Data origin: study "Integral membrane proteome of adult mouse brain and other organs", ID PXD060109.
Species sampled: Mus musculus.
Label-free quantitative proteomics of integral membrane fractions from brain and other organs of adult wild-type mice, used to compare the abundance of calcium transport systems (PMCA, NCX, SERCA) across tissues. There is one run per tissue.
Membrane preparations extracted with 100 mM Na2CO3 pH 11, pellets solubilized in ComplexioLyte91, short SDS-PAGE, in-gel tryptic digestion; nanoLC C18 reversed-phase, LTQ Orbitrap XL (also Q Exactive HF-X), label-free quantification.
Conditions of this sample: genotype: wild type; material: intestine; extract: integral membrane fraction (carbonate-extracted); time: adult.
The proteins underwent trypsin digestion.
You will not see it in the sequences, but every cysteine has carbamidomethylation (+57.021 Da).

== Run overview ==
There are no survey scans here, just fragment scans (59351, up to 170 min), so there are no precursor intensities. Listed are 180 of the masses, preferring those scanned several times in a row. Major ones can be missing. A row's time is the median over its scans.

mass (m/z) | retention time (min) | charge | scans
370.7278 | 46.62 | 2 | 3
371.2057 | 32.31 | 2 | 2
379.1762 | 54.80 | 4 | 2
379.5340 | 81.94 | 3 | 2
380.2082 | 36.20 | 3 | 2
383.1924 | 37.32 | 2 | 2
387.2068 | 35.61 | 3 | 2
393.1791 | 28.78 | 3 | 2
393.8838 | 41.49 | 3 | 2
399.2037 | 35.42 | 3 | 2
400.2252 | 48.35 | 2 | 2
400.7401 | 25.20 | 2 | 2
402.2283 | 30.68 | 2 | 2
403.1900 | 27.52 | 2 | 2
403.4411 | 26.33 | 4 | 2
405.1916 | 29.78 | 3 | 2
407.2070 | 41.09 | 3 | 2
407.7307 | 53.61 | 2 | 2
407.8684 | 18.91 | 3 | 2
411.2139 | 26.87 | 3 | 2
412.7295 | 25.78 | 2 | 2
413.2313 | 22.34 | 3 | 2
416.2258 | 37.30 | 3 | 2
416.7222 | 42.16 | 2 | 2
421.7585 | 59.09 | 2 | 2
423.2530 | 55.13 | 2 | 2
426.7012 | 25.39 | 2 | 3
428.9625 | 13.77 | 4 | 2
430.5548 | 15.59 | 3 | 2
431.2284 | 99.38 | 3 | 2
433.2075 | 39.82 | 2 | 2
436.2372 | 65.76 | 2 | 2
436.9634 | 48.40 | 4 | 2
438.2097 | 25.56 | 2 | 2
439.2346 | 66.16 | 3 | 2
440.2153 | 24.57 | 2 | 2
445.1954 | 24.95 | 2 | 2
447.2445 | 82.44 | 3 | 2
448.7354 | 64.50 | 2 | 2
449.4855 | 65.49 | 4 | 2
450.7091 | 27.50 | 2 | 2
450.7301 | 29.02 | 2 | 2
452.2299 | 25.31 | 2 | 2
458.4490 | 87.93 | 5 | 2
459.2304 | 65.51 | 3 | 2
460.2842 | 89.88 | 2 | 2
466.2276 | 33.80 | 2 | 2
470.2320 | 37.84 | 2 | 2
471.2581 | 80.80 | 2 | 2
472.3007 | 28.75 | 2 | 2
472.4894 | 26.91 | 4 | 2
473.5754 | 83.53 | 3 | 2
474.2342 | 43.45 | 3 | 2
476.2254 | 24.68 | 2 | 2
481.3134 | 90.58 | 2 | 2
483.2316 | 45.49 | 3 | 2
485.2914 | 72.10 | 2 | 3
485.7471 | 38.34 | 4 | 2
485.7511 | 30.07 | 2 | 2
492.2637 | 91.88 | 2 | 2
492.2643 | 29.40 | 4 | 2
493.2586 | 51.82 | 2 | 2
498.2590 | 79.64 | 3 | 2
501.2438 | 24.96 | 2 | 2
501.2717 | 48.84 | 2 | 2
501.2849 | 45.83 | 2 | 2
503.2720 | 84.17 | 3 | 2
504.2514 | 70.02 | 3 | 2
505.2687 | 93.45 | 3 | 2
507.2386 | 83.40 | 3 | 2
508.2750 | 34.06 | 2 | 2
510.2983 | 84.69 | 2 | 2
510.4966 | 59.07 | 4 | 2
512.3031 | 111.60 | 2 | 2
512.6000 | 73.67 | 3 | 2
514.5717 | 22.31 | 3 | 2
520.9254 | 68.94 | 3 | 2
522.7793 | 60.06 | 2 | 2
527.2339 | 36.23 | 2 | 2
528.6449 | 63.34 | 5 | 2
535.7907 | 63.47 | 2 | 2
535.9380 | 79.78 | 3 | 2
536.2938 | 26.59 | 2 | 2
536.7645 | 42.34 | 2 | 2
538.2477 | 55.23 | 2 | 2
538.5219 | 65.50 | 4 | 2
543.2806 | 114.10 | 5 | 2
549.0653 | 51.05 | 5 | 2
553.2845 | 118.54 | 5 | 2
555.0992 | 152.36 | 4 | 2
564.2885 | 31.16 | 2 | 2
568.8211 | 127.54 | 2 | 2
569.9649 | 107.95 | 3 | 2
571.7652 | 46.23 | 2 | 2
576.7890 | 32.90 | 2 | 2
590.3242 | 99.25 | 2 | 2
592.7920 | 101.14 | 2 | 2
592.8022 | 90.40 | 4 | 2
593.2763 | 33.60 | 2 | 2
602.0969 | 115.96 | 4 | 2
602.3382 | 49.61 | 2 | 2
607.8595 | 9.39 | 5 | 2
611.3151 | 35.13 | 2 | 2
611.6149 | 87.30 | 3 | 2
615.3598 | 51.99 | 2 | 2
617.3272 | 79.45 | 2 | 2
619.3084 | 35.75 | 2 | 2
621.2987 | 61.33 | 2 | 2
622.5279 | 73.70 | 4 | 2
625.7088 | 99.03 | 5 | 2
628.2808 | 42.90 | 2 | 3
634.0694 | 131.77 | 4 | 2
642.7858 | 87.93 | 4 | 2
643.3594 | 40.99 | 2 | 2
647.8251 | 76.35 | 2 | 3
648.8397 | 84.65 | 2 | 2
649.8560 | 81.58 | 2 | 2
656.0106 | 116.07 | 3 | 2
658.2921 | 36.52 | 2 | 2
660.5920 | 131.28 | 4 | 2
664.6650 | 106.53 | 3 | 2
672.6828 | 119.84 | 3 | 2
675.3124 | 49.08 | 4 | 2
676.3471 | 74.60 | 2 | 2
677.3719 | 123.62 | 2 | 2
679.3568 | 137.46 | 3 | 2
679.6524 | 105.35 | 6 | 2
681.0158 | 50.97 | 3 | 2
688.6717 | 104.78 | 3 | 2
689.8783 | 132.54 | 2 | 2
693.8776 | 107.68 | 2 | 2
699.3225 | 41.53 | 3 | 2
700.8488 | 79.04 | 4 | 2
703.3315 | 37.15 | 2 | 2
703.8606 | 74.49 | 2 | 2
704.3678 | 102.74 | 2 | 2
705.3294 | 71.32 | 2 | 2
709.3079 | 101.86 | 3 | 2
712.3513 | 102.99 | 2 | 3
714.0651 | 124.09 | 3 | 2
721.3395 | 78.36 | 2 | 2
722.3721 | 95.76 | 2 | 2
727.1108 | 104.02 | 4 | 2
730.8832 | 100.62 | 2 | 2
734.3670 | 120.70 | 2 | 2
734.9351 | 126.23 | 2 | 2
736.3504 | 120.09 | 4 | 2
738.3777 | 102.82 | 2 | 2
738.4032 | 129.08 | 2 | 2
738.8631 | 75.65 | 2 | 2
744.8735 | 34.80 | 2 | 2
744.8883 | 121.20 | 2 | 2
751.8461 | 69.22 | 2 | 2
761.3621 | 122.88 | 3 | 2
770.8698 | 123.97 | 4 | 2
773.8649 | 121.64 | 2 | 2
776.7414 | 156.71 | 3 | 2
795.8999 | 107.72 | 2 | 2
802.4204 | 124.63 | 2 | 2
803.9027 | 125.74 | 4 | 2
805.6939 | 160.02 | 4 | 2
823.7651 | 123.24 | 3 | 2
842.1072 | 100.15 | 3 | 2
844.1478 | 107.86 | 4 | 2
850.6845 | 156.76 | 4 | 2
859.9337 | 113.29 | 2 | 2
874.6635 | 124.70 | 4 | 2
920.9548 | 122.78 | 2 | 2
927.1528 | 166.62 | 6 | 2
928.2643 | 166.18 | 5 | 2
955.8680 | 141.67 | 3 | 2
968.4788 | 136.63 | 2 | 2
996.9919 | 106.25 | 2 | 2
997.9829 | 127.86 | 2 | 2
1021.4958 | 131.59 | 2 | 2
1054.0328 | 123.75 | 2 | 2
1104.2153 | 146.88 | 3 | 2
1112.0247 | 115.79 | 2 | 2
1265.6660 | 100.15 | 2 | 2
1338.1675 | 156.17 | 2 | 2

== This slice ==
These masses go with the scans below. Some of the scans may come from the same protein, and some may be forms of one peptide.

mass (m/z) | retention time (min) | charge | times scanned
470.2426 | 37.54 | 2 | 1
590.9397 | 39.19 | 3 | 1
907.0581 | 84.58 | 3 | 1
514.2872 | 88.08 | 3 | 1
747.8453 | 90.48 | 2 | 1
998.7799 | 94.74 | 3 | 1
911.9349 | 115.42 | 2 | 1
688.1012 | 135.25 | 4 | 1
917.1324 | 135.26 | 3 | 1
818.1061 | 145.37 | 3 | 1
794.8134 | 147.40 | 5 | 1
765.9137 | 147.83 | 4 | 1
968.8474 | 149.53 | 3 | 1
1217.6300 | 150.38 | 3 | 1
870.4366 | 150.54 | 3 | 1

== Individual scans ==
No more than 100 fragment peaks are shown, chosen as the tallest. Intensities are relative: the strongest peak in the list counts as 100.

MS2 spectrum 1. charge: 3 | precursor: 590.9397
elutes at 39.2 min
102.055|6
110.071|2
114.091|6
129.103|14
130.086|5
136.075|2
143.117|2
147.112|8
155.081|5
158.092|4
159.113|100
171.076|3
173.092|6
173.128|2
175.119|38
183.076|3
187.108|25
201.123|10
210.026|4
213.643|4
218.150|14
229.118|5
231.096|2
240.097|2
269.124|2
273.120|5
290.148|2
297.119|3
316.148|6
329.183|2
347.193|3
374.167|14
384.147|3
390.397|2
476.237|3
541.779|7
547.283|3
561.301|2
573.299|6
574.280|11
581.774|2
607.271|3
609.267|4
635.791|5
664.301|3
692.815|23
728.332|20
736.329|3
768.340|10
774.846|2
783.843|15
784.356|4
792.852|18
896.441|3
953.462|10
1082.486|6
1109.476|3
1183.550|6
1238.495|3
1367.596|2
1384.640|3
Likeliest peptide: SVEAGGSTEGKYEEEAK
Confidence: secure, 99%
Competing matches: -
From: Solute carrier family 23 member 2 (Slc23a2, Q9EPR4)
Marked peaks:
| m/z | ion |
|---|---|
| 159.11 | a2 |
| 187.11 | b2 |
| 692.82 | y13++ |
| 728.33 | y14++ |
| 792.85 | y15++ |
| 783.84 | y15-H2O++ |
| 129.10 | y1-H2O |
| 218.15 | y2 |
| 201.12 | y2-NH3 |
| 768.34 | y6 |
| 953.46 | y8 |
| 147.11 | y1 |
| 102.06 | immonium E |
| 316.15 | b3 |
| 1183.55 | y10 |
| 1082.49 | y9 |
| 130.09 | y1-NH3 |
| 635.79 | y11++ |
| 229.12 | int. VE |
| 273.12 | int. AGGS |
| 664.30 | y12++ |
| 476.24 | y4 |
| 1384.64 | y13 |
| 347.19 | y3 |
| 896.44 | y7 |
| 1367.60 | y13-NH3 |
| 329.18 | y3-H2O |
| 231.10 | int. TE |
| 136.08 | immonium Y |

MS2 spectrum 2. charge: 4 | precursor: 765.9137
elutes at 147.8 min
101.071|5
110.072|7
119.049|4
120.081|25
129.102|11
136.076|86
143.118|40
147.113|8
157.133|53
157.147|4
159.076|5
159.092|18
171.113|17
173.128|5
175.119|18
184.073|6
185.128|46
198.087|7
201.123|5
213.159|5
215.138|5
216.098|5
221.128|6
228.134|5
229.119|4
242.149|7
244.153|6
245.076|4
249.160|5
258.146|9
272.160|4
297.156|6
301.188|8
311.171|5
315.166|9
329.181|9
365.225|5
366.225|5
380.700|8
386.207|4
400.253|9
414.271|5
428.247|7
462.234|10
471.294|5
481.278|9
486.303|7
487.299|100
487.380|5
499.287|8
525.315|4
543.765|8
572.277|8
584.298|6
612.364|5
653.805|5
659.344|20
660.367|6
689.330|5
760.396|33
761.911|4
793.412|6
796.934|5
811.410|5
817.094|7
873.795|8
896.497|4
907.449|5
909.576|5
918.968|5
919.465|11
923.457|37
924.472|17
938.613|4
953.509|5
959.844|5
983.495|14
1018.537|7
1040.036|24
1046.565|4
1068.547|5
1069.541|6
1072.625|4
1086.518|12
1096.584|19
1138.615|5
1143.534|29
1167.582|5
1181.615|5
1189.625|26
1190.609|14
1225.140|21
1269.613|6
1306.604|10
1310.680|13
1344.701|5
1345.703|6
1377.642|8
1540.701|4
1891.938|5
Likeliest peptide: IASGLGLAWIIGRVLYAYGYYTGDPSKR
Confidence: secure, 99%
Competing matches: -
From: Glutathione S-transferase 3, mitochondrial (Mgst3, Q9CPU4)
Marked peaks:
| m/z | ion |
|---|---|
| 487.30 | y4 |
| 136.08 | immonium Y |
| 157.13 | a2 |
| 185.13 | b2 |
| 143.12 | int. GL-CO |
| 923.46 | y8 |
| 760.40 | y7 |
| 1143.53 | y10 |
| 1189.63 | y20++ |
| 1040.04 | y18++ |
| 1225.14 | y21++ |
| 659.34 | y6 |
| 1096.58 | y19++ |
| 159.09 | immonium W |
| 175.12 | y1 |
| 171.11 | int. GL |
| 983.50 | y17++ |
| 1086.52 | y9 |
| 1306.60 | y11 |
| 462.23 | y8++ |
| 329.18 | b4 |
| 481.28 | b6-H2O |
| 258.15 | int. SGL |
| 315.17 | int. SGLG |
| 572.28 | y10++ |
| 380.70 | y7++ |
| 499.29 | b6 |
| 1377.64 | y12 |
| 301.19 | a4 |
| 873.80 | y23+++ |
| 543.77 | y9++ |
| 198.09 | int. ASG-H2O |
| 817.09 | y21+++ |
| 242.15 | int. GLA |
| 793.41 | y20+++ |
| 244.15 | y4++ |
| 612.36 | b7 |
| 216.10 | int. ASG |
| 213.16 | int. VL |
| 471.29 | a6 |
| 311.17 | b4-H2O |
| 653.81 | y11++ |
| 228.13 | int. GLG |
| 159.08 | int. AS |
| 689.33 | y12++ |
| 1891.94 | y16-NH3 |
| 272.16 | b3 |
| 1540.70 | y13 |

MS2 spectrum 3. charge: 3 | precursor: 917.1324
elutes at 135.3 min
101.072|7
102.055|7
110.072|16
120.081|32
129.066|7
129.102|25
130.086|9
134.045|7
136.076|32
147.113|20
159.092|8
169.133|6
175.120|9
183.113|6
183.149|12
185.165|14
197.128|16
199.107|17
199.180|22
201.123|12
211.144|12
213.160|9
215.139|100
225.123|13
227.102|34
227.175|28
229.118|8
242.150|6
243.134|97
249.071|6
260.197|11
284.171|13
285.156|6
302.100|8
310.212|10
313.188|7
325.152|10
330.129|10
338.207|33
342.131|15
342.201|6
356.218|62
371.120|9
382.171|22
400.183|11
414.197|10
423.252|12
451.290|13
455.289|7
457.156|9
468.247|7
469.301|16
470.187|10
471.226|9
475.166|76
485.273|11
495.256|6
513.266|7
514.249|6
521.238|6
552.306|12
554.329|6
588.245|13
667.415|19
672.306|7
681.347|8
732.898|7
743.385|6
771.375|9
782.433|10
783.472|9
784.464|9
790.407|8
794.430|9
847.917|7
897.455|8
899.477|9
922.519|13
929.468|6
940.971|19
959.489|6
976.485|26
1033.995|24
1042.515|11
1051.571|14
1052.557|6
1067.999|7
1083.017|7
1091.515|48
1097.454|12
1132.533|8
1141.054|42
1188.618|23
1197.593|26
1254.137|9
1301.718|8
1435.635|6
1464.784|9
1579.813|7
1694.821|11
Likeliest peptide: EIILVDDASVDDYLHEKLEEYIK
Confidence: secure, 99%
Competing matches: -
From: Polypeptide N-acetylgalactosaminyltransferase 3 (Galnt3, P70419)
Marked peaks:
| m/z | ion |
|---|---|
| 215.14 | a2 |
| 243.13 | b2 |
| 356.22 | b3 |
| 1091.52 | y18++ |
| 1141.05 | y19++ |
| 338.21 | b3-H2O |
| 136.08 | immonium Y |
| 227.18 | int. II |
| 1197.59 | y20++ |
| 976.49 | y16++ |
| 129.10 | y1-H2O |
| 1034.00 | y17++ |
| 1188.62 | y9 |
| 199.18 | int. II-CO |
| 147.11 | y1 |
| 940.97 | y15++ |
| 469.30 | b4 |
| 110.07 | immonium H |
| 1051.57 | y8 |
| 185.17 | int. LV-CO |
| 451.29 | b4-H2O |
| 922.52 | y7 |
| 225.12 | b2-H2O |
| 552.31 | y4 |
| 260.20 | y2 |
| 1694.82 | y13 |
| 330.13 | int. VDD |
| 213.16 | int. LV |
| 794.43 | y6 |
| 1464.78 | y11 |
| 1254.14 | y21++ |
| 130.09 | y1-NH3 |
| 897.46 | y14++ |
| 302.10 | int. DDA |
| 790.41 | y12++ |
| 1132.53 | y19-NH3++ |
| 1301.72 | y10 |
| 681.35 | y5 |
| 1083.02 | y18-NH3++ |
| 847.92 | y13++ |
| 102.06 | a1 |
| 1579.81 | y12 |
| 732.90 | y11++ |

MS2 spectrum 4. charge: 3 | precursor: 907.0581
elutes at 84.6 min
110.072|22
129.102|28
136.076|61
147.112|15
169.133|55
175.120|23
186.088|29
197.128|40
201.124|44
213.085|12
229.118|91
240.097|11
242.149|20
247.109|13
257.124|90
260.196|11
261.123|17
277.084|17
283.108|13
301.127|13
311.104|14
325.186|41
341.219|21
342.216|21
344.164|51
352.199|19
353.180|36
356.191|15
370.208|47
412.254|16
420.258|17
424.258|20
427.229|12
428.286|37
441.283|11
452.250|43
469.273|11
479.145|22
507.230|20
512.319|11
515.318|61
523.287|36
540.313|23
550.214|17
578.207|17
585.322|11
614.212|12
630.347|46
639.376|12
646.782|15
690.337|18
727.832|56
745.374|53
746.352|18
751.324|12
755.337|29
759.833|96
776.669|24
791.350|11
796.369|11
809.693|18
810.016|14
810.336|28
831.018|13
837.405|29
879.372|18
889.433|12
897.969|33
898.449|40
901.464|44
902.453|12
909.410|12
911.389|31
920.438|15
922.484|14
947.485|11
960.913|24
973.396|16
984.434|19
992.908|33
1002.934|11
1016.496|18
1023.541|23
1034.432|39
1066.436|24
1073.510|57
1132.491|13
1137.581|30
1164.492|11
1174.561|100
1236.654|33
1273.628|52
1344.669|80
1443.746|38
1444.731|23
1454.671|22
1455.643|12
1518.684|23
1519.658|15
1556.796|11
Likeliest peptide: VEYPVM(+15.99)YSTDPENGHM(+15.99)FNCIQR
Confidence: secure, 99%
Competing matches: -
From: Glutathione S-transferase 3, mitochondrial (Mgst3, Q9CPU4)
Marked peaks:
| m/z | ion |
|---|---|
| 759.83 | y12++ |
| 229.12 | b2 |
| 136.08 | immonium Y |
| 727.83 | y12-CH4SO++ |
| 201.12 | a2 |
| 1034.43 | y17-CH4SO++ |
| 992.91 | y16++ |
| 911.39 | y15++ |
| 837.41 | y6 |
| 776.67 | y19+++ |
| 960.91 | y16-CH4SO++ |
| 1066.44 | y17++ |
| 1518.68 | y12 |
| 175.12 | y1 |
| 110.07 | immonium H |
| 984.43 | y7 |
| 690.34 | y5 |
| 920.44 | y7-CH4SO |
| 646.78 | y10++ |
| 1132.49 | y19-CH4SO++ |
| 831.02 | y20+++ |
| 751.32 | y12-NH3++ |
| 1164.49 | y19++ |

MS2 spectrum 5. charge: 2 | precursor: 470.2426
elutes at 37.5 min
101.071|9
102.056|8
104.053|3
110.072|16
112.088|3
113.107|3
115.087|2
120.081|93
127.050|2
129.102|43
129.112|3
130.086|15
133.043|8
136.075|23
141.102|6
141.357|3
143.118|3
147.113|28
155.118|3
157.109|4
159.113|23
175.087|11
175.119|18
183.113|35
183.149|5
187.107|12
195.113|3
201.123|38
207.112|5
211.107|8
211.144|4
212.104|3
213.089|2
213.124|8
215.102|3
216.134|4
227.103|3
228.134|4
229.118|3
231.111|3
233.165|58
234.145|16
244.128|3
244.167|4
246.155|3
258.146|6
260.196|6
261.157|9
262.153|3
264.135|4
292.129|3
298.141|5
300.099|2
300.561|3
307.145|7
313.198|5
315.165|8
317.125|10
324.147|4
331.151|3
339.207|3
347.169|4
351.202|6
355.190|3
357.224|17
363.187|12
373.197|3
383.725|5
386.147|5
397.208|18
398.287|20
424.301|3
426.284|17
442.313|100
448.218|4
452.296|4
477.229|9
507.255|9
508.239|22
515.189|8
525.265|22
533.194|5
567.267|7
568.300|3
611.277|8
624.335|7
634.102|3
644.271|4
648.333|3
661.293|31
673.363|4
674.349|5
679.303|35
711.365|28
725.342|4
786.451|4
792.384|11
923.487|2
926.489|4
Likeliest peptide: EVSVQYSK
Confidence: secure, 99%
Competing matches: -
From: Polypeptide N-acetylgalactosaminyltransferase 3 (Galnt3, P70419)
Marked peaks:
| m/z | ion |
|---|---|
| 129.10 | y1-H2O |
| 201.12 | a2 |
| 711.37 | y6 |
| 147.11 | y1 |
| 136.08 | immonium Y |
| 525.27 | y4 |
| 508.24 | y4-NH3 |
| 397.21 | y3 |
| 234.15 | y2 |
| 130.09 | y1-NH3 |
| 507.26 | y4-H2O |
| 101.07 | immonium Q |
| 211.11 | b2-H2O |
| 102.06 | a1 |
| 315.17 | int. SVQ |
| 624.34 | y5 |
| 298.14 | b3-H2O |
| 216.13 | y2-H2O |
| 229.12 | b2 |

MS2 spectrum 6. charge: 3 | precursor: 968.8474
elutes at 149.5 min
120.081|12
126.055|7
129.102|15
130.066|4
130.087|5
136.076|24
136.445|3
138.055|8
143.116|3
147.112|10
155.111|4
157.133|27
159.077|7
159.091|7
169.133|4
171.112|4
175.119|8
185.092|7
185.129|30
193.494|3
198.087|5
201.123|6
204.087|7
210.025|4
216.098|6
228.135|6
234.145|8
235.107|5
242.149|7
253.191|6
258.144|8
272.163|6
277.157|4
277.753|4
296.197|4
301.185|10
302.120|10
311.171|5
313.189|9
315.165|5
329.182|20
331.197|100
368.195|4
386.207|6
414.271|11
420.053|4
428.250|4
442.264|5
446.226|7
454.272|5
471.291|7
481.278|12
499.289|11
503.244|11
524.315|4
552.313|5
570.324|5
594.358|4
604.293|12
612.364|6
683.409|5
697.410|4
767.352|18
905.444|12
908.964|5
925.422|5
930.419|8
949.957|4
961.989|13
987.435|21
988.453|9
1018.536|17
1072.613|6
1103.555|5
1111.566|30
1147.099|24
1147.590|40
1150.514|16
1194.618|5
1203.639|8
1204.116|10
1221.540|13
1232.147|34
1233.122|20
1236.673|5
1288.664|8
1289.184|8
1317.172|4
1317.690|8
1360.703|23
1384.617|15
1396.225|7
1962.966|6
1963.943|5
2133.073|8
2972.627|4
Against scan 2, the neutral mass is about 156.11 Da lighter. Recurring here: that scan's b2, b3, b4, b6 and b7. Shifted by that mass: that scan's y4 to 331.20 (y3 here), y6 to 503.24 (y5 here), y7 to 604.29 (y6 here), y8 to 767.35 (y7 here), y9 to 930.42 (y8 here).
Likeliest peptide: IASGLGLAWIIGRVLYAYGYYTGDPSK
Confidence: secure, 99%
Competing matches: -
From: Glutathione S-transferase 3, mitochondrial (Mgst3, Q9CPU4)
Marked peaks:
| m/z | ion |
|---|---|
| 331.20 | y3 |
| 1232.15 | y22++ |
| 1111.57 | y19++ |
| 185.13 | b2 |
| 157.13 | a2 |
| 136.08 | immonium Y |
| 1147.10 | y20++ |
| 1360.70 | y25++ |
| 987.44 | y9 |
| 329.18 | b4 |
| 767.35 | y7 |
| 1018.54 | y18++ |
| 1150.51 | y10 |
| 1384.62 | y12 |
| 129.10 | y1-H2O |
| 1221.54 | y11 |
| 961.99 | y17++ |
| 604.29 | y6 |
| 905.44 | y16++ |
| 481.28 | b6-H2O |
| 414.27 | a5 |
| 499.29 | b6 |
| 503.24 | y5 |
| 301.19 | a4 |
| 147.11 | y1 |
| 313.19 | y3-H2O |
| 1288.66 | y23++ |
| 930.42 | y8 |
| 258.14 | int. SGL |
| 234.15 | y2 |
| 1203.64 | y21++ |
| 159.09 | immonium W |
| 242.15 | int. GLA |
| 159.08 | int. AS |
| 1396.23 | y26++ |
| 471.29 | a6 |
| 446.23 | y4 |
| 185.09 | int. PS |
| 272.16 | b3 |
| 216.10 | int. ASG |
| 228.14 | int. GLG |
| 612.36 | b7 |
| 1194.62 | y21-H2O++ |
| 311.17 | b4-H2O |
| 130.09 | y1-NH3 |
| 235.11 | int. YA |
| 198.09 | int. ASG-H2O |
| 315.17 | int. SGLG |
| 442.26 | b5 |
| 683.41 | b8 |
| 1317.17 | y24++ |
| 171.11 | int. GL |
| 277.16 | int. LY |
| 594.36 | b7-H2O |
| 143.12 | int. GL-CO |

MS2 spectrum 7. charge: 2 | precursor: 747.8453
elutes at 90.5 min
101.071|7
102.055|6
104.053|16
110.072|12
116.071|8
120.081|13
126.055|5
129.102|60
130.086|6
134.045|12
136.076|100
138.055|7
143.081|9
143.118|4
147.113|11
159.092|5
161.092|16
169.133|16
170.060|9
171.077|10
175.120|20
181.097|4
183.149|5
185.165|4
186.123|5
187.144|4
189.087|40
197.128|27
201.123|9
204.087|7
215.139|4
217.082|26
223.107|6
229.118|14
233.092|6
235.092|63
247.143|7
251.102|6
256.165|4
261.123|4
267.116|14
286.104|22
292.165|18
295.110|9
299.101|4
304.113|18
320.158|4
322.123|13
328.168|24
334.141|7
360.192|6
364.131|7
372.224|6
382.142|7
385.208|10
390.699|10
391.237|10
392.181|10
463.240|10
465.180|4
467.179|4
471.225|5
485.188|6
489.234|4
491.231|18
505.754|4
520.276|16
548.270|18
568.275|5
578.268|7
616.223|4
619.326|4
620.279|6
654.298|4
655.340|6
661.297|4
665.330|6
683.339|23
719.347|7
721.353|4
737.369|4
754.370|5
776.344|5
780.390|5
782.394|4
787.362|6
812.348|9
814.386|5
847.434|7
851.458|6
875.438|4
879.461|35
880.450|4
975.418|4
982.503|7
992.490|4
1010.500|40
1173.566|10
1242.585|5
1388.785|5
Likeliest peptide: YKVEYPVMYSTD
Confidence: secure, 99%
Competing matches: -
From: Glutathione S-transferase 3, mitochondrial (Mgst3, Q9CPU4)
Marked peaks:
| m/z | ion |
|---|---|
| 136.08 | immonium Y |
| 235.09 | y2 |
| 189.09 | int. ST |
| 1010.50 | b8 |
| 879.46 | b7 |
| 197.13 | int. PV |
| 217.08 | y2-H2O |
| 328.17 | int. PVM |
| 683.34 | b5 |
| 292.17 | b2 |
| 491.23 | int. YPVM |
| 304.11 | y3-H2O |
| 161.09 | int. ST-CO |
| 169.13 | int. PV-CO |
| 520.28 | b4 |
| 104.05 | immonium M |
| 229.12 | int. VE |
| 267.12 | int. MY-CO |
| 322.12 | y3 |
| 134.05 | y1 |
| 1173.57 | b9 |
| 392.18 | int. VEY |
| 390.70 | b6++ |
| 391.24 | b3 |
| 171.08 | int. ST-H2O |
| 812.35 | y7 |
| 201.12 | int. VE-CO |
| 295.11 | int. MY |
| 382.14 | int. MYS |
| 982.50 | a8 |
| 364.13 | int. MYS-H2O |
| 578.27 | int. PVMYS |
| 251.10 | int. YS |
| 102.06 | immonium E |
| 665.33 | b5-H2O |
| 485.19 | y4 |
| 233.09 | int. YS-H2O |
| 360.19 | int. YPV |
| 655.34 | a5 |
| 223.11 | int. YS-CO |
| 1242.59 | b10-H2O |
| 780.39 | b6 |
| 975.42 | y8 |
| 992.49 | b8-H2O |
| 505.75 | b8++ |
| 616.22 | y5 |
| 261.12 | int. YP |
| 467.18 | y4-H2O |
| 489.23 | int. VEYP |

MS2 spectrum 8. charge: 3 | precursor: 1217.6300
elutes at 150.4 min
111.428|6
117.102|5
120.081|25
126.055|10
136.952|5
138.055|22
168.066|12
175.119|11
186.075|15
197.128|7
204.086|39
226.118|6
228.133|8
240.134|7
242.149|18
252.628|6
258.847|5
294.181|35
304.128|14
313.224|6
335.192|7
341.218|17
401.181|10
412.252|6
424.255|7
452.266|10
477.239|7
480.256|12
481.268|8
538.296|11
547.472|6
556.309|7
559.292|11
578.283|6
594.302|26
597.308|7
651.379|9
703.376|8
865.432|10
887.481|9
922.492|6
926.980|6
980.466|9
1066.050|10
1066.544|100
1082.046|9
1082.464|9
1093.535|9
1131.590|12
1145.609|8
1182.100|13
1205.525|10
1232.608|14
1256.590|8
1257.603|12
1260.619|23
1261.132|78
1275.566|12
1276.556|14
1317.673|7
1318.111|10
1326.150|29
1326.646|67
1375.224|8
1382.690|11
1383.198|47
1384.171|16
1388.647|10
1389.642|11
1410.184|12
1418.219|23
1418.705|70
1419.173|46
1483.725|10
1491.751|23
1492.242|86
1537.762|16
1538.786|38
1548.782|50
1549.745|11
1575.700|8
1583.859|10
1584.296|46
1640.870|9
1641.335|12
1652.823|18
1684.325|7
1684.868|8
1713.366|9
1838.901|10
Likeliest peptide: GAVGSLALFALMGTTVCSAFQHLGWIRPGLGYGSR
Confidence: probable, 90%
Competing matches: -
From: Glutathione S-transferase 3, mitochondrial (Mgst3, Q9CPU4)
Marked peaks:
| m/z | ion |
|---|---|
| 1326.65 | y24++ M+1 |
| 1326.15 | y24++ |
| 120.08 | immonium F |
| 1491.75 | y27++ |
| 1260.62 | y23++ |
| 1418.22 | y26++ |
| 1382.69 | y25++ |
| 538.30 | y10++ |
| 175.12 | y1 |
| 887.48 | b10 |
| 651.38 | b8-H2O |
| 228.13 | b3 |
| 556.31 | b7 |
| 922.49 | y16++ |

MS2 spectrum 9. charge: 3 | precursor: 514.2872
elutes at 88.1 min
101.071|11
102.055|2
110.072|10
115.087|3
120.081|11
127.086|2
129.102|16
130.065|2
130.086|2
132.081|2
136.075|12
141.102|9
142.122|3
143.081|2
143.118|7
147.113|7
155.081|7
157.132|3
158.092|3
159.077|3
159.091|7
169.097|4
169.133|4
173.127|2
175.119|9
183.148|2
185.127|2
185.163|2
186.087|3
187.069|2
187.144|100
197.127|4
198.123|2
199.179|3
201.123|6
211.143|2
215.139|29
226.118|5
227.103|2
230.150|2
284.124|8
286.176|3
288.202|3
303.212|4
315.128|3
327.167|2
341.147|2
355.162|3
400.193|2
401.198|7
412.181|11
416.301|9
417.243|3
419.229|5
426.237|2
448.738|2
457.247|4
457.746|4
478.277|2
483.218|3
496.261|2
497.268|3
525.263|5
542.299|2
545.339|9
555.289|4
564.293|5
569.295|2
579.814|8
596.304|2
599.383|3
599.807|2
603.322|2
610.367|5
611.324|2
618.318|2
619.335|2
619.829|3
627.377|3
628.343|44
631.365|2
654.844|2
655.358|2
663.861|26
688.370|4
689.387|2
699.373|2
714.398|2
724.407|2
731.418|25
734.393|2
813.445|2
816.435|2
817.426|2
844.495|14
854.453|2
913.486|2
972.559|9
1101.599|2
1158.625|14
Likeliest peptide: TIAPGEQIWEIRK
Confidence: secure, 99%
Competing matches: -
From: Polypeptide N-acetylgalactosaminyltransferase 3 (Galnt3, P70419)
Marked peaks:
| m/z | ion |
|---|---|
| 187.14 | a2 |
| 628.34 | y10++ |
| 215.14 | b2 |
| 663.86 | y11++ |
| 731.42 | y5 |
| 129.10 | y1-H2O |
| 844.50 | y6 |
| 1158.63 | y9 |
| 412.18 | int. PGEQ |
| 101.07 | immonium Q |
| 545.34 | y4 |
| 972.56 | y7 |
| 416.30 | y3 |
| 141.10 | int. AP-CO |
| 284.12 | int. PGE |
| 579.81 | y9++ |
| 159.09 | immonium W |
| 155.08 | int. PG |
| 147.11 | y1 |
| 226.12 | int. APG |
| 419.23 | y10+++ |
| 525.26 | int. PGEQI |
| 169.10 | int. AP |
| 303.21 | y2 |
| 197.13 | b2-H2O |
| 619.83 | y10-NH3++ |
| 286.18 | b3 |
| 315.13 | int. GEQ |
| 157.13 | int. IA-CO |
| 355.16 | int. APGE |
| 159.08 | int. GE-CO |
| 130.09 | y1-NH3 |
| 127.09 | int. PG-CO |
| 1101.60 | y8 |
| 185.13 | int. IA |
| 619.34 | y10-H2O++ |
| 102.06 | immonium E |
| 714.40 | y5-NH3 |
| 542.30 | y8-H2O++ |
| 569.30 | b6 |
| 187.07 | int. GE |

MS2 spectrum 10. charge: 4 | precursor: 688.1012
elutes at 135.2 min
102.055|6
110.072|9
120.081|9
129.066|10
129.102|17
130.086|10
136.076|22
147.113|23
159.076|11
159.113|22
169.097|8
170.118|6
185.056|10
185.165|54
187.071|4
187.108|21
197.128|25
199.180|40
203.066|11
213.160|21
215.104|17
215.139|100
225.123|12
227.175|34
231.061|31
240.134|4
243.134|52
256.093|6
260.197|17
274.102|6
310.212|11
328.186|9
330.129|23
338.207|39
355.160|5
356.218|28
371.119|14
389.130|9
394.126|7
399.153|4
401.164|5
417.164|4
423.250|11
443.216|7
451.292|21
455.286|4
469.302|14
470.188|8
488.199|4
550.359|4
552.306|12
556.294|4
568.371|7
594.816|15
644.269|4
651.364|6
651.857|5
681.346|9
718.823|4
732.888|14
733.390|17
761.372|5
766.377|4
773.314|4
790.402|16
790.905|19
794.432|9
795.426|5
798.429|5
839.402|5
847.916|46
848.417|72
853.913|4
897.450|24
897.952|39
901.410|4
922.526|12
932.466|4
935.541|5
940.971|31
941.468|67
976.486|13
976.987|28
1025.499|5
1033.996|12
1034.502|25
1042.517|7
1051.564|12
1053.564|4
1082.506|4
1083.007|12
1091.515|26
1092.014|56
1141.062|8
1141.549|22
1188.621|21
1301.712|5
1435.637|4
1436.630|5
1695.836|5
Same neutral mass as scan 3, in a different charge state and at about the same time. Shared peaks include that scan's y11++, y12++, y13++, y14++, y15++, y16++, y17++ and y18++.
Likeliest peptide: EIILVDDASVDDYLHEKLEEYIK
Confidence: secure, 99%
Competing matches: -
From: Polypeptide N-acetylgalactosaminyltransferase 3 (Galnt3, P70419)
Marked peaks:
| m/z | ion |
|---|---|
| 215.14 | a2 |
| 848.42 | y13++ M+1 |
| 941.47 | y15++ M+1 |
| 1092.01 | y18++ M+1 |
| 185.17 | int. LV-CO |
| 243.13 | b2 |
| 847.92 | y13++ |
| 199.18 | int. II-CO |
| 338.21 | b3-H2O |
| 897.95 | y14++ M+1 |
| 227.18 | int. II |
| 231.06 | int. DD |
| 940.97 | y15++ |
| 356.22 | b3 |
| 976.99 | y16++ M+1 |
| 1091.52 | y18++ |
| 1034.50 | y17++ M+1 |
| 897.45 | y14++ |
| 330.13 | int. VDD |
| 147.11 | y1 |
| 136.08 | immonium Y |
| 159.11 | int. SV-CO |
| 451.29 | b4-H2O |
| 187.11 | int. SV |
| 213.16 | int. LV |
| 1188.62 | y9 |
| 790.91 | y12++ M+1 |
| 129.10 | y1-H2O |
| 215.10 | int. VD |
| 260.20 | y2 |
| 733.39 | y11++ M+1 |
| 790.40 | y12++ |
| 594.82 | y9++ |
| 469.30 | b4 |
| 732.89 | y11++ |
| 976.49 | y16++ |
| 1083.01 | y18-NH3++ |
| 1034.00 | y17++ |
| 552.31 | y4 |
| 922.53 | y7 |
| 1051.56 | y8 |
| 225.12 | b2-H2O |
| 203.07 | int. DD-CO |
| 159.08 | int. AS |
| 130.09 | y1-NH3 |
| 681.35 | y5 |
| 110.07 | immonium H |
| 389.13 | int. DDAS |
| 794.43 | y6 |
| 328.19 | int. LVD |
| 169.10 | int. SV-H2O |
| 443.22 | int. LVDD |
| 568.37 | b5 |
| 394.13 | int. DDY |
| 651.36 | y10++ |
| 274.10 | int. DAS |
| 102.06 | a1 |
| 256.09 | int. DAS-H2O |
| 798.43 | b7 |
| 839.40 | y13-NH3++ |
| 1301.71 | y10 |
| 401.16 | int. VDDA |
| 550.36 | b5-H2O |
| 187.07 | int. DA |
| 417.16 | int. SVDD |
| 1082.51 | y18-H2O++ |

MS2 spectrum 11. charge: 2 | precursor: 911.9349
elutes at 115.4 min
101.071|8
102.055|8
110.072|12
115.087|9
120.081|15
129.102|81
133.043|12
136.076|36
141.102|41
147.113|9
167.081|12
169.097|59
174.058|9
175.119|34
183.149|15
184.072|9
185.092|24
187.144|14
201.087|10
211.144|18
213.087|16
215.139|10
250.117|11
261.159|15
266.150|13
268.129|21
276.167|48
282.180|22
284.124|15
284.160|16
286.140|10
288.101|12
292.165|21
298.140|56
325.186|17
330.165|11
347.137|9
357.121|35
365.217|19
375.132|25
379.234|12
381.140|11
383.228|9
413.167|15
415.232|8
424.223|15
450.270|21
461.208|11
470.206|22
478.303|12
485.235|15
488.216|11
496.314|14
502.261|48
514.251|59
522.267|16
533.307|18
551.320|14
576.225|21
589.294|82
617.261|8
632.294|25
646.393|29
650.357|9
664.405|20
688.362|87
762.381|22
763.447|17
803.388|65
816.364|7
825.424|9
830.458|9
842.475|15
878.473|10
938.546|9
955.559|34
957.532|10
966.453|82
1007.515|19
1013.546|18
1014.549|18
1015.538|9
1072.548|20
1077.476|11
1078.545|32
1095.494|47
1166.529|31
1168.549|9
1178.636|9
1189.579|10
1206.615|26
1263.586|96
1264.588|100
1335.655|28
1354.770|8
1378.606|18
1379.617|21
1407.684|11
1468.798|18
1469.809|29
Likeliest peptide: (+42.01)-MNSLEQAEDLKAFER
Confidence: secure, 99%
Competing matches: -
From: Nuclear envelope phosphatase-regulatory subunit 1 (Cnep1r1, Q3UJ81)
Marked peaks:
| m/z | ion |
|---|---|
| 357.12 | b3-H2O |
| 175.12 | y1 |
| 1078.55 | y9 |
| 1335.66 | y11 |
| 1206.62 | y10 |
| 375.13 | b3 |
| 470.21 | b4-H2O |
| 1007.52 | y8 |
| 763.45 | y6 |
| 522.27 | y4 |
| 120.08 | immonium F |
| 288.10 | b2 |
| 488.22 | b4 |
| 1189.58 | y10-NH3 |
| 878.47 | y7 |
| 650.36 | y5 |
| 174.06 | b1 |
| 347.14 | a3 |
| 102.06 | immonium E |
| 617.26 | b5 |
| 101.07 | immonium Q |
| 816.36 | b7 |
Probably co-isolated: YKPAPLATLPSTLDPAEYDVSPETR (3+, m/z 911.13): y2 276.17, b2 292.17, y4 502.26, y5 589.29, y6 688.36, y7 803.39, b8 842.48, b9 955.56, y8 966.45, y9 1095.49, y10 1166.53, y11 1263.59, y12 1378.61, b14 1468.80

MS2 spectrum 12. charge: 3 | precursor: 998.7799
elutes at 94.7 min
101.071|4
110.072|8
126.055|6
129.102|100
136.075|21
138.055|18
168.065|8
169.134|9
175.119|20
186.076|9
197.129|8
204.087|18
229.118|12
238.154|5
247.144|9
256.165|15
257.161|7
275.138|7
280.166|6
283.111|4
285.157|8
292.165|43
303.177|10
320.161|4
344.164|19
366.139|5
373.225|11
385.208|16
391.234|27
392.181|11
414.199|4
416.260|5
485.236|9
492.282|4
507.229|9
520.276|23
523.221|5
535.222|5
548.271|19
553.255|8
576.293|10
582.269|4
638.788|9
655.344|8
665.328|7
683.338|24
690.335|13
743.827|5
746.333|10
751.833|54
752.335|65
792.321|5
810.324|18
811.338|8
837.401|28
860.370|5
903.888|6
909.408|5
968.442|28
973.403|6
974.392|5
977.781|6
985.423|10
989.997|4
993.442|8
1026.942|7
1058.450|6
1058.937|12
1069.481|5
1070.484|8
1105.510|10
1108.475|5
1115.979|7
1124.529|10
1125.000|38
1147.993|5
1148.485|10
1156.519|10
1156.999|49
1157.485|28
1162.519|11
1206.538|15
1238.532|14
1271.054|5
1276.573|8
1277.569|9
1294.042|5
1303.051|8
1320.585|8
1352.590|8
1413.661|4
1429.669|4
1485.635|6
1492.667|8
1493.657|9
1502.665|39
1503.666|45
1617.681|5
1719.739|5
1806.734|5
Compared with scan 4, the neutral mass is about 275.17 Da heavier. Recurring here: scan 4's y1, y5 and y6.
Likeliest peptide: YKVEYPVM(+15.99)YSTDPENGHMFNCIQR
Confidence: secure, 99%
Competing matches: -
From: Glutathione S-transferase 3, mitochondrial (Mgst3, Q9CPU4)
Marked peaks:
| m/z | ion |
|---|---|
| 752.34 | y12++ M+1 |
| 751.83 | y12++ |
| 1503.67 | y12 M+1 |
| 292.17 | b2 |
| 1502.67 | y12 |
| 837.40 | y6 |
| 968.44 | y7 |
| 391.23 | b3 |
| 683.34 | b5 |
| 520.28 | b4 |
| 136.08 | immonium Y |
| 175.12 | y1 |
| 344.16 | int. PVM(+15.99) |
| 690.34 | y5 |
| 1162.52 | y9 |
| 392.18 | int. VEY |
| 373.23 | b3-H2O |
| 1148.49 | y19-NH3++ M+1 |
| 303.18 | y2 |
| 576.29 | y4 |
| 1105.51 | y8 |
| 1277.57 | b10 M+1 |
| 507.23 | int. YPVM(+15.99) |
| 553.26 | y8++ |
| 1492.67 | b12 |
| 655.34 | a5 |
| 1276.57 | b10 |
| 110.07 | immonium H |
| 665.33 | b5-H2O |
| 275.14 | b2-NH3 |
| 1058.45 | y17++ |
| 1485.64 | y12-NH3 |
| 1147.99 | y19-NH3++ |
| 416.26 | y3 |
| 1617.68 | y13 |
| 535.22 | int. PENGH |
| 1294.04 | y21-NH3++ |
| 101.07 | immonium Q |
| 492.28 | a4 |

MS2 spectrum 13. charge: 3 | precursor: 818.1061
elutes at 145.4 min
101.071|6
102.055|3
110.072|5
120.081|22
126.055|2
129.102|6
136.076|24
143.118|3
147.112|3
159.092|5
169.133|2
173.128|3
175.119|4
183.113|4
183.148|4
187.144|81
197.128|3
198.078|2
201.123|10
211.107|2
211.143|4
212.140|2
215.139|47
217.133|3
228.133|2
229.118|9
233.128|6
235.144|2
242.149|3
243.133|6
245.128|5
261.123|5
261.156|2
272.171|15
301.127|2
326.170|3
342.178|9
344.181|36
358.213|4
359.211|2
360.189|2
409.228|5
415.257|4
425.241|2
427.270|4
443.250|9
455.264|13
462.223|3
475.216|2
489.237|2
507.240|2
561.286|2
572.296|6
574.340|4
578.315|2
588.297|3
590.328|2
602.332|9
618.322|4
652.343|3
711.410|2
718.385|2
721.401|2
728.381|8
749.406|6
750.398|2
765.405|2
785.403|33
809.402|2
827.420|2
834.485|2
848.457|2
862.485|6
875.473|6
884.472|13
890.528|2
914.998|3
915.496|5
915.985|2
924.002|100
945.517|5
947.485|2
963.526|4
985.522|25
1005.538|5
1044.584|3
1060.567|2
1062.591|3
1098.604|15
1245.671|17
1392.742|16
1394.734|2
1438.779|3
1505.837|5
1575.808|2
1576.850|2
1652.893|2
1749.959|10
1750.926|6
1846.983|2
Likeliest peptide: TLEVYPPFLFFLTVGGVYHPR
Confidence: secure, 99%
Competing matches: -
From: Glutathione S-transferase 3, mitochondrial (Mgst3, Q9CPU4)
Marked peaks:
| m/z | ion |
|---|---|
| 924.00 | y16++ |
| 187.14 | a2 |
| 215.14 | b2 |
| 344.18 | b3 |
| 785.40 | y7 |
| 985.52 | y9 |
| 136.08 | immonium Y |
| 120.08 | immonium F |
| 1245.67 | y11 |
| 1392.74 | y12 |
| 1098.60 | y10 |
| 272.17 | y2 |
| 884.47 | y8 |
| 455.26 | int. PPFL |
| 1749.96 | y15 |
| 201.12 | int. TV |
| 602.33 | int. PPFLF |
| 443.25 | b4 |
| 229.12 | int. EV |
| 342.18 | int. PPF |
| 728.38 | y6 |
| 749.41 | int. PPFLFF |
| 572.30 | y4 |
| 243.13 | int. LE |
| 875.47 | y15++ |
| 233.13 | int. YP-CO |
| 1005.54 | y17++ |
| 409.23 | y3 |
| 110.07 | immonium H |
| 1505.84 | y13 |
| 915.50 | y16-NH3++ |
| 261.12 | int. YP |
| 245.13 | int. PF |
| 175.12 | y1 |
| 358.21 | int. PFL |
| 183.11 | int. TV-H2O |
| 415.26 | a4 |
| 102.06 | immonium E |
| 326.17 | b3-H2O |
| 197.13 | b2-H2O |
| 915.00 | y16-H2O++ |
| 217.13 | int. PF-CO |
| 173.13 | int. TV-CO |
| 588.30 | b5-H2O |
| 1652.89 | y14 |
| 1060.57 | b9 |
| 425.24 | b4-H2O |
| 1846.98 | y16 |
| 360.19 | int. VYP |
| 301.13 | int. YH |
| 211.11 | int. EV-H2O |
| 489.24 | int. EVYP |
| 947.49 | b8 |

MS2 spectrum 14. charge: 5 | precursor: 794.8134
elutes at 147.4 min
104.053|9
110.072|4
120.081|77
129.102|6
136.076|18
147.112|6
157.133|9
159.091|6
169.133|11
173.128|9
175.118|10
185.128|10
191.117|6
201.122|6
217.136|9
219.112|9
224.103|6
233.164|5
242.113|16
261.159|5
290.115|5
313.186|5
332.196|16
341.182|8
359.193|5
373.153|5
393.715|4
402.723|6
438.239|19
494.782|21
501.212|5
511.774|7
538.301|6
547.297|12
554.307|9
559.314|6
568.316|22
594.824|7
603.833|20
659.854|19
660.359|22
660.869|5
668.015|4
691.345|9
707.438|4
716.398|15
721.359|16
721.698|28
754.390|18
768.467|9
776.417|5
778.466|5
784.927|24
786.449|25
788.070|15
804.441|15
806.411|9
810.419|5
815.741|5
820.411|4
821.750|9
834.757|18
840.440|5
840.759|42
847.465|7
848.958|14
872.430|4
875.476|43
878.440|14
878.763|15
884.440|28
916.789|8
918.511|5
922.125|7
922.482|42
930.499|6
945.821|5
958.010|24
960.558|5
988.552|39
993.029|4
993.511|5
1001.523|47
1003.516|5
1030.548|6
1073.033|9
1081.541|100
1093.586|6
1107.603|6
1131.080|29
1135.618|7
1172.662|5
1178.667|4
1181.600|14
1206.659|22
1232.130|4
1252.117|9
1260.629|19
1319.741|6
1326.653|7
Relative to scan 8, this peptide measures about 319.16 Da heavier. Shared peaks include that scan's y1, y10++, y16++ and y23++. Shifted by that mass: scan 8's b3 to 547.30 (b5 here), b7 to 875.48 (b9 here), b10 to 1206.66 (b12 here).
Likeliest peptide: YRGAVGSLALFALMGTTVCSAFQHLGWIRPGLGYGSR
Confidence: secure, 99%
Competing matches: -
From: Glutathione S-transferase 3, mitochondrial (Mgst3, Q9CPU4)
Marked peaks:
| m/z | ion |
|---|---|
| 1081.54 | y19++ |
| 120.08 | immonium F |
| 1001.52 | y18++ |
| 875.48 | b9 |
| 922.48 | y16++ |
| 840.76 | y23+++ |
| 988.55 | b10 |
| 1131.08 | y20++ |
| 721.70 | y19+++ M+1 |
| 884.44 | y24+++ |
| 784.93 | y14++ |
| 958.01 | y17++ |
| 660.36 | y12++ M+1 |
| 1206.66 | b12 |
| 568.32 | b11++ |
| 494.78 | b10++ |
| 603.83 | b12++ |
| 438.24 | b9++ |
| 1260.63 | y23++ |
| 659.85 | y12++ |
| 136.08 | immonium Y |
| 754.39 | y20+++ |
| 332.20 | int. ALF |
| 721.36 | y19+++ |
| 716.40 | y13++ |
| 788.07 | y21+++ |
| 804.44 | b8 |
| 848.96 | y15++ |
| 1181.60 | y21++ |
| 547.30 | b5 |
| 185.13 | int. LA |
| 175.12 | y1 |
| 691.35 | b7 |
| 157.13 | int. LA-CO |
| 806.41 | y8 |
| 219.11 | int. FA |
| 1073.03 | y19-NH3++ |
| 104.05 | immonium M |
| 821.75 | y22+++ |
| 173.13 | int. SL-CO |
| 1252.12 | y23-NH3++ |
| 922.13 | y25+++ |
| 1326.65 | b25++ |
| 594.82 | b12-H2O++ |
| 1135.62 | b11 |
| 159.09 | immonium W |
| 402.72 | b8++ |
| 1319.74 | b13 |
| 201.12 | int. SL |
| 538.30 | y10++ |
| 191.12 | int. FA-CO |
| 559.31 | b11-H2O++ |
| 233.16 | int. LF-CO |
| 960.56 | a10 |
| 290.12 | int. MGT |
| 359.19 | int. GTTV |
| 776.42 | y14-NH3++ |
| 1003.52 | b28+++ |
| 261.16 | int. LF |
| 945.82 | y26+++ |
| 840.44 | y15-NH3++ |
| 1178.67 | a12 |
| 393.72 | b8-H2O++ |
| 993.03 | y18-NH3++ |
| 110.07 | immonium H |
| 668.02 | y18+++ |
| 1232.13 | y22++ |

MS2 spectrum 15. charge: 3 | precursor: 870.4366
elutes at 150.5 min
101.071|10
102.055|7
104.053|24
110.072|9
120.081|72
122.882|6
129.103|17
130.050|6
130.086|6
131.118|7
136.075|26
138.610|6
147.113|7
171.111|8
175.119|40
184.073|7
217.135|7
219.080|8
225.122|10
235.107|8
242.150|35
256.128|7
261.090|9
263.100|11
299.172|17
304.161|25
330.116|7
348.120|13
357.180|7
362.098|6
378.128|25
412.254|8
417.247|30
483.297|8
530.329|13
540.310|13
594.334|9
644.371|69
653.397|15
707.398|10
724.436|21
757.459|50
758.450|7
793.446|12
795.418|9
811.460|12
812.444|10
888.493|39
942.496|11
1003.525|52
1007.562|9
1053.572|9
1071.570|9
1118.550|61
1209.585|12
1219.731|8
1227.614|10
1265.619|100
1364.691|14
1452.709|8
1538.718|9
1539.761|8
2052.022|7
Likeliest peptide: LQLGQLASMESSVFDDMINLLER
Confidence: secure, 98%
Competing matches: -
From: RAD50-interacting protein 1 (Rint1, Q8BZ36)
Marked peaks:
| m/z | ion |
|---|---|
| 1265.62 | y10 |
| 120.08 | immonium F |
| 644.37 | y5 |
| 1118.55 | y9 |
| 1003.53 | y8 |
| 757.46 | y6 |
| 175.12 | y1 |
| 888.49 | y7 |
| 242.15 | b2 |
| 417.25 | y3 |
| 378.13 | int. FDD |
| 304.16 | y2 |
| 104.05 | immonium M |
| 724.44 | b7 |
| 299.17 | int. QLG |
| 653.40 | b6 |
| 1364.69 | y11 |
| 540.31 | b5 |
| 348.12 | int. SME |
| 530.33 | y4 |
| 811.46 | b8 |
| 793.45 | b8-H2O |
| 942.50 | b9 |
| 263.10 | int. FD |
| 101.07 | immonium Q |
| 1227.61 | b12-H2O |
| 707.40 | b7-NH3 |
| 225.12 | b2-NH3 |
| 261.09 | int. ME |
| 235.11 | int. FD-CO |
| 412.25 | b4 |
| 219.08 | int. SM |
| 171.11 | int. LG |
| 102.06 | immonium E |
| 362.10 | int. DDM |

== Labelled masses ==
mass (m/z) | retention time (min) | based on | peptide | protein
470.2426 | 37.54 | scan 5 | EVSVQYSK | Galnt3
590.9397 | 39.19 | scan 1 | SVEAGGSTEGKYEEEAK | Slc23a2
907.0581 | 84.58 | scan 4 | VEYPVM(+15.99)YSTDPENGHM(+15.99)FNCIQR | Mgst3
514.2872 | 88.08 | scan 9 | TIAPGEQIWEIRK | Galnt3
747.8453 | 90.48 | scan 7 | YKVEYPVMYSTD | Mgst3
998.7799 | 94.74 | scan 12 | YKVEYPVM(+15.99)YSTDPENGHMFNCIQR | Mgst3
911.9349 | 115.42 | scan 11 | (+42.01)-MNSLEQAEDLKAFER | Cnep1r1
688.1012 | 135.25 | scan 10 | EIILVDDASVDDYLHEKLEEYIK | Galnt3
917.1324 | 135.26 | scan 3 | EIILVDDASVDDYLHEKLEEYIK | Galnt3
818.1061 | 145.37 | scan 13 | TLEVYPPFLFFLTVGGVYHPR | Mgst3
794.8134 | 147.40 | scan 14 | YRGAVGSLALFALMGTTVCSAFQHLGWIRPGLGYGSR | Mgst3
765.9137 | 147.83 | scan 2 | IASGLGLAWIIGRVLYAYGYYTGDPSKR | Mgst3
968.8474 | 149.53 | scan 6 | IASGLGLAWIIGRVLYAYGYYTGDPSK | Mgst3
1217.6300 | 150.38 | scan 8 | GAVGSLALFALMGTTVCSAFQHLGWIRPGLGYGSR | Mgst3
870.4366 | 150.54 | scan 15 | LQLGQLASMESSVFDDMINLLER | Rint1

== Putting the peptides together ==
- Scans 2, 4, 6, 7, 8, 12, 13 and 14: 8 peptides of Glutathione S-transferase 3, mitochondrial (Mgst3, Q9CPU4). These scans cover residues 36-59 and 64-149 of its 153 residues.
- Scans 3, 5, 9 and 10: 3 peptides of Polypeptide N-acetylgalactosaminyltransferase 3 (Galnt3, P70419). These scans cover residues 40-47, 219-241 and 581-593 of its 633 residues.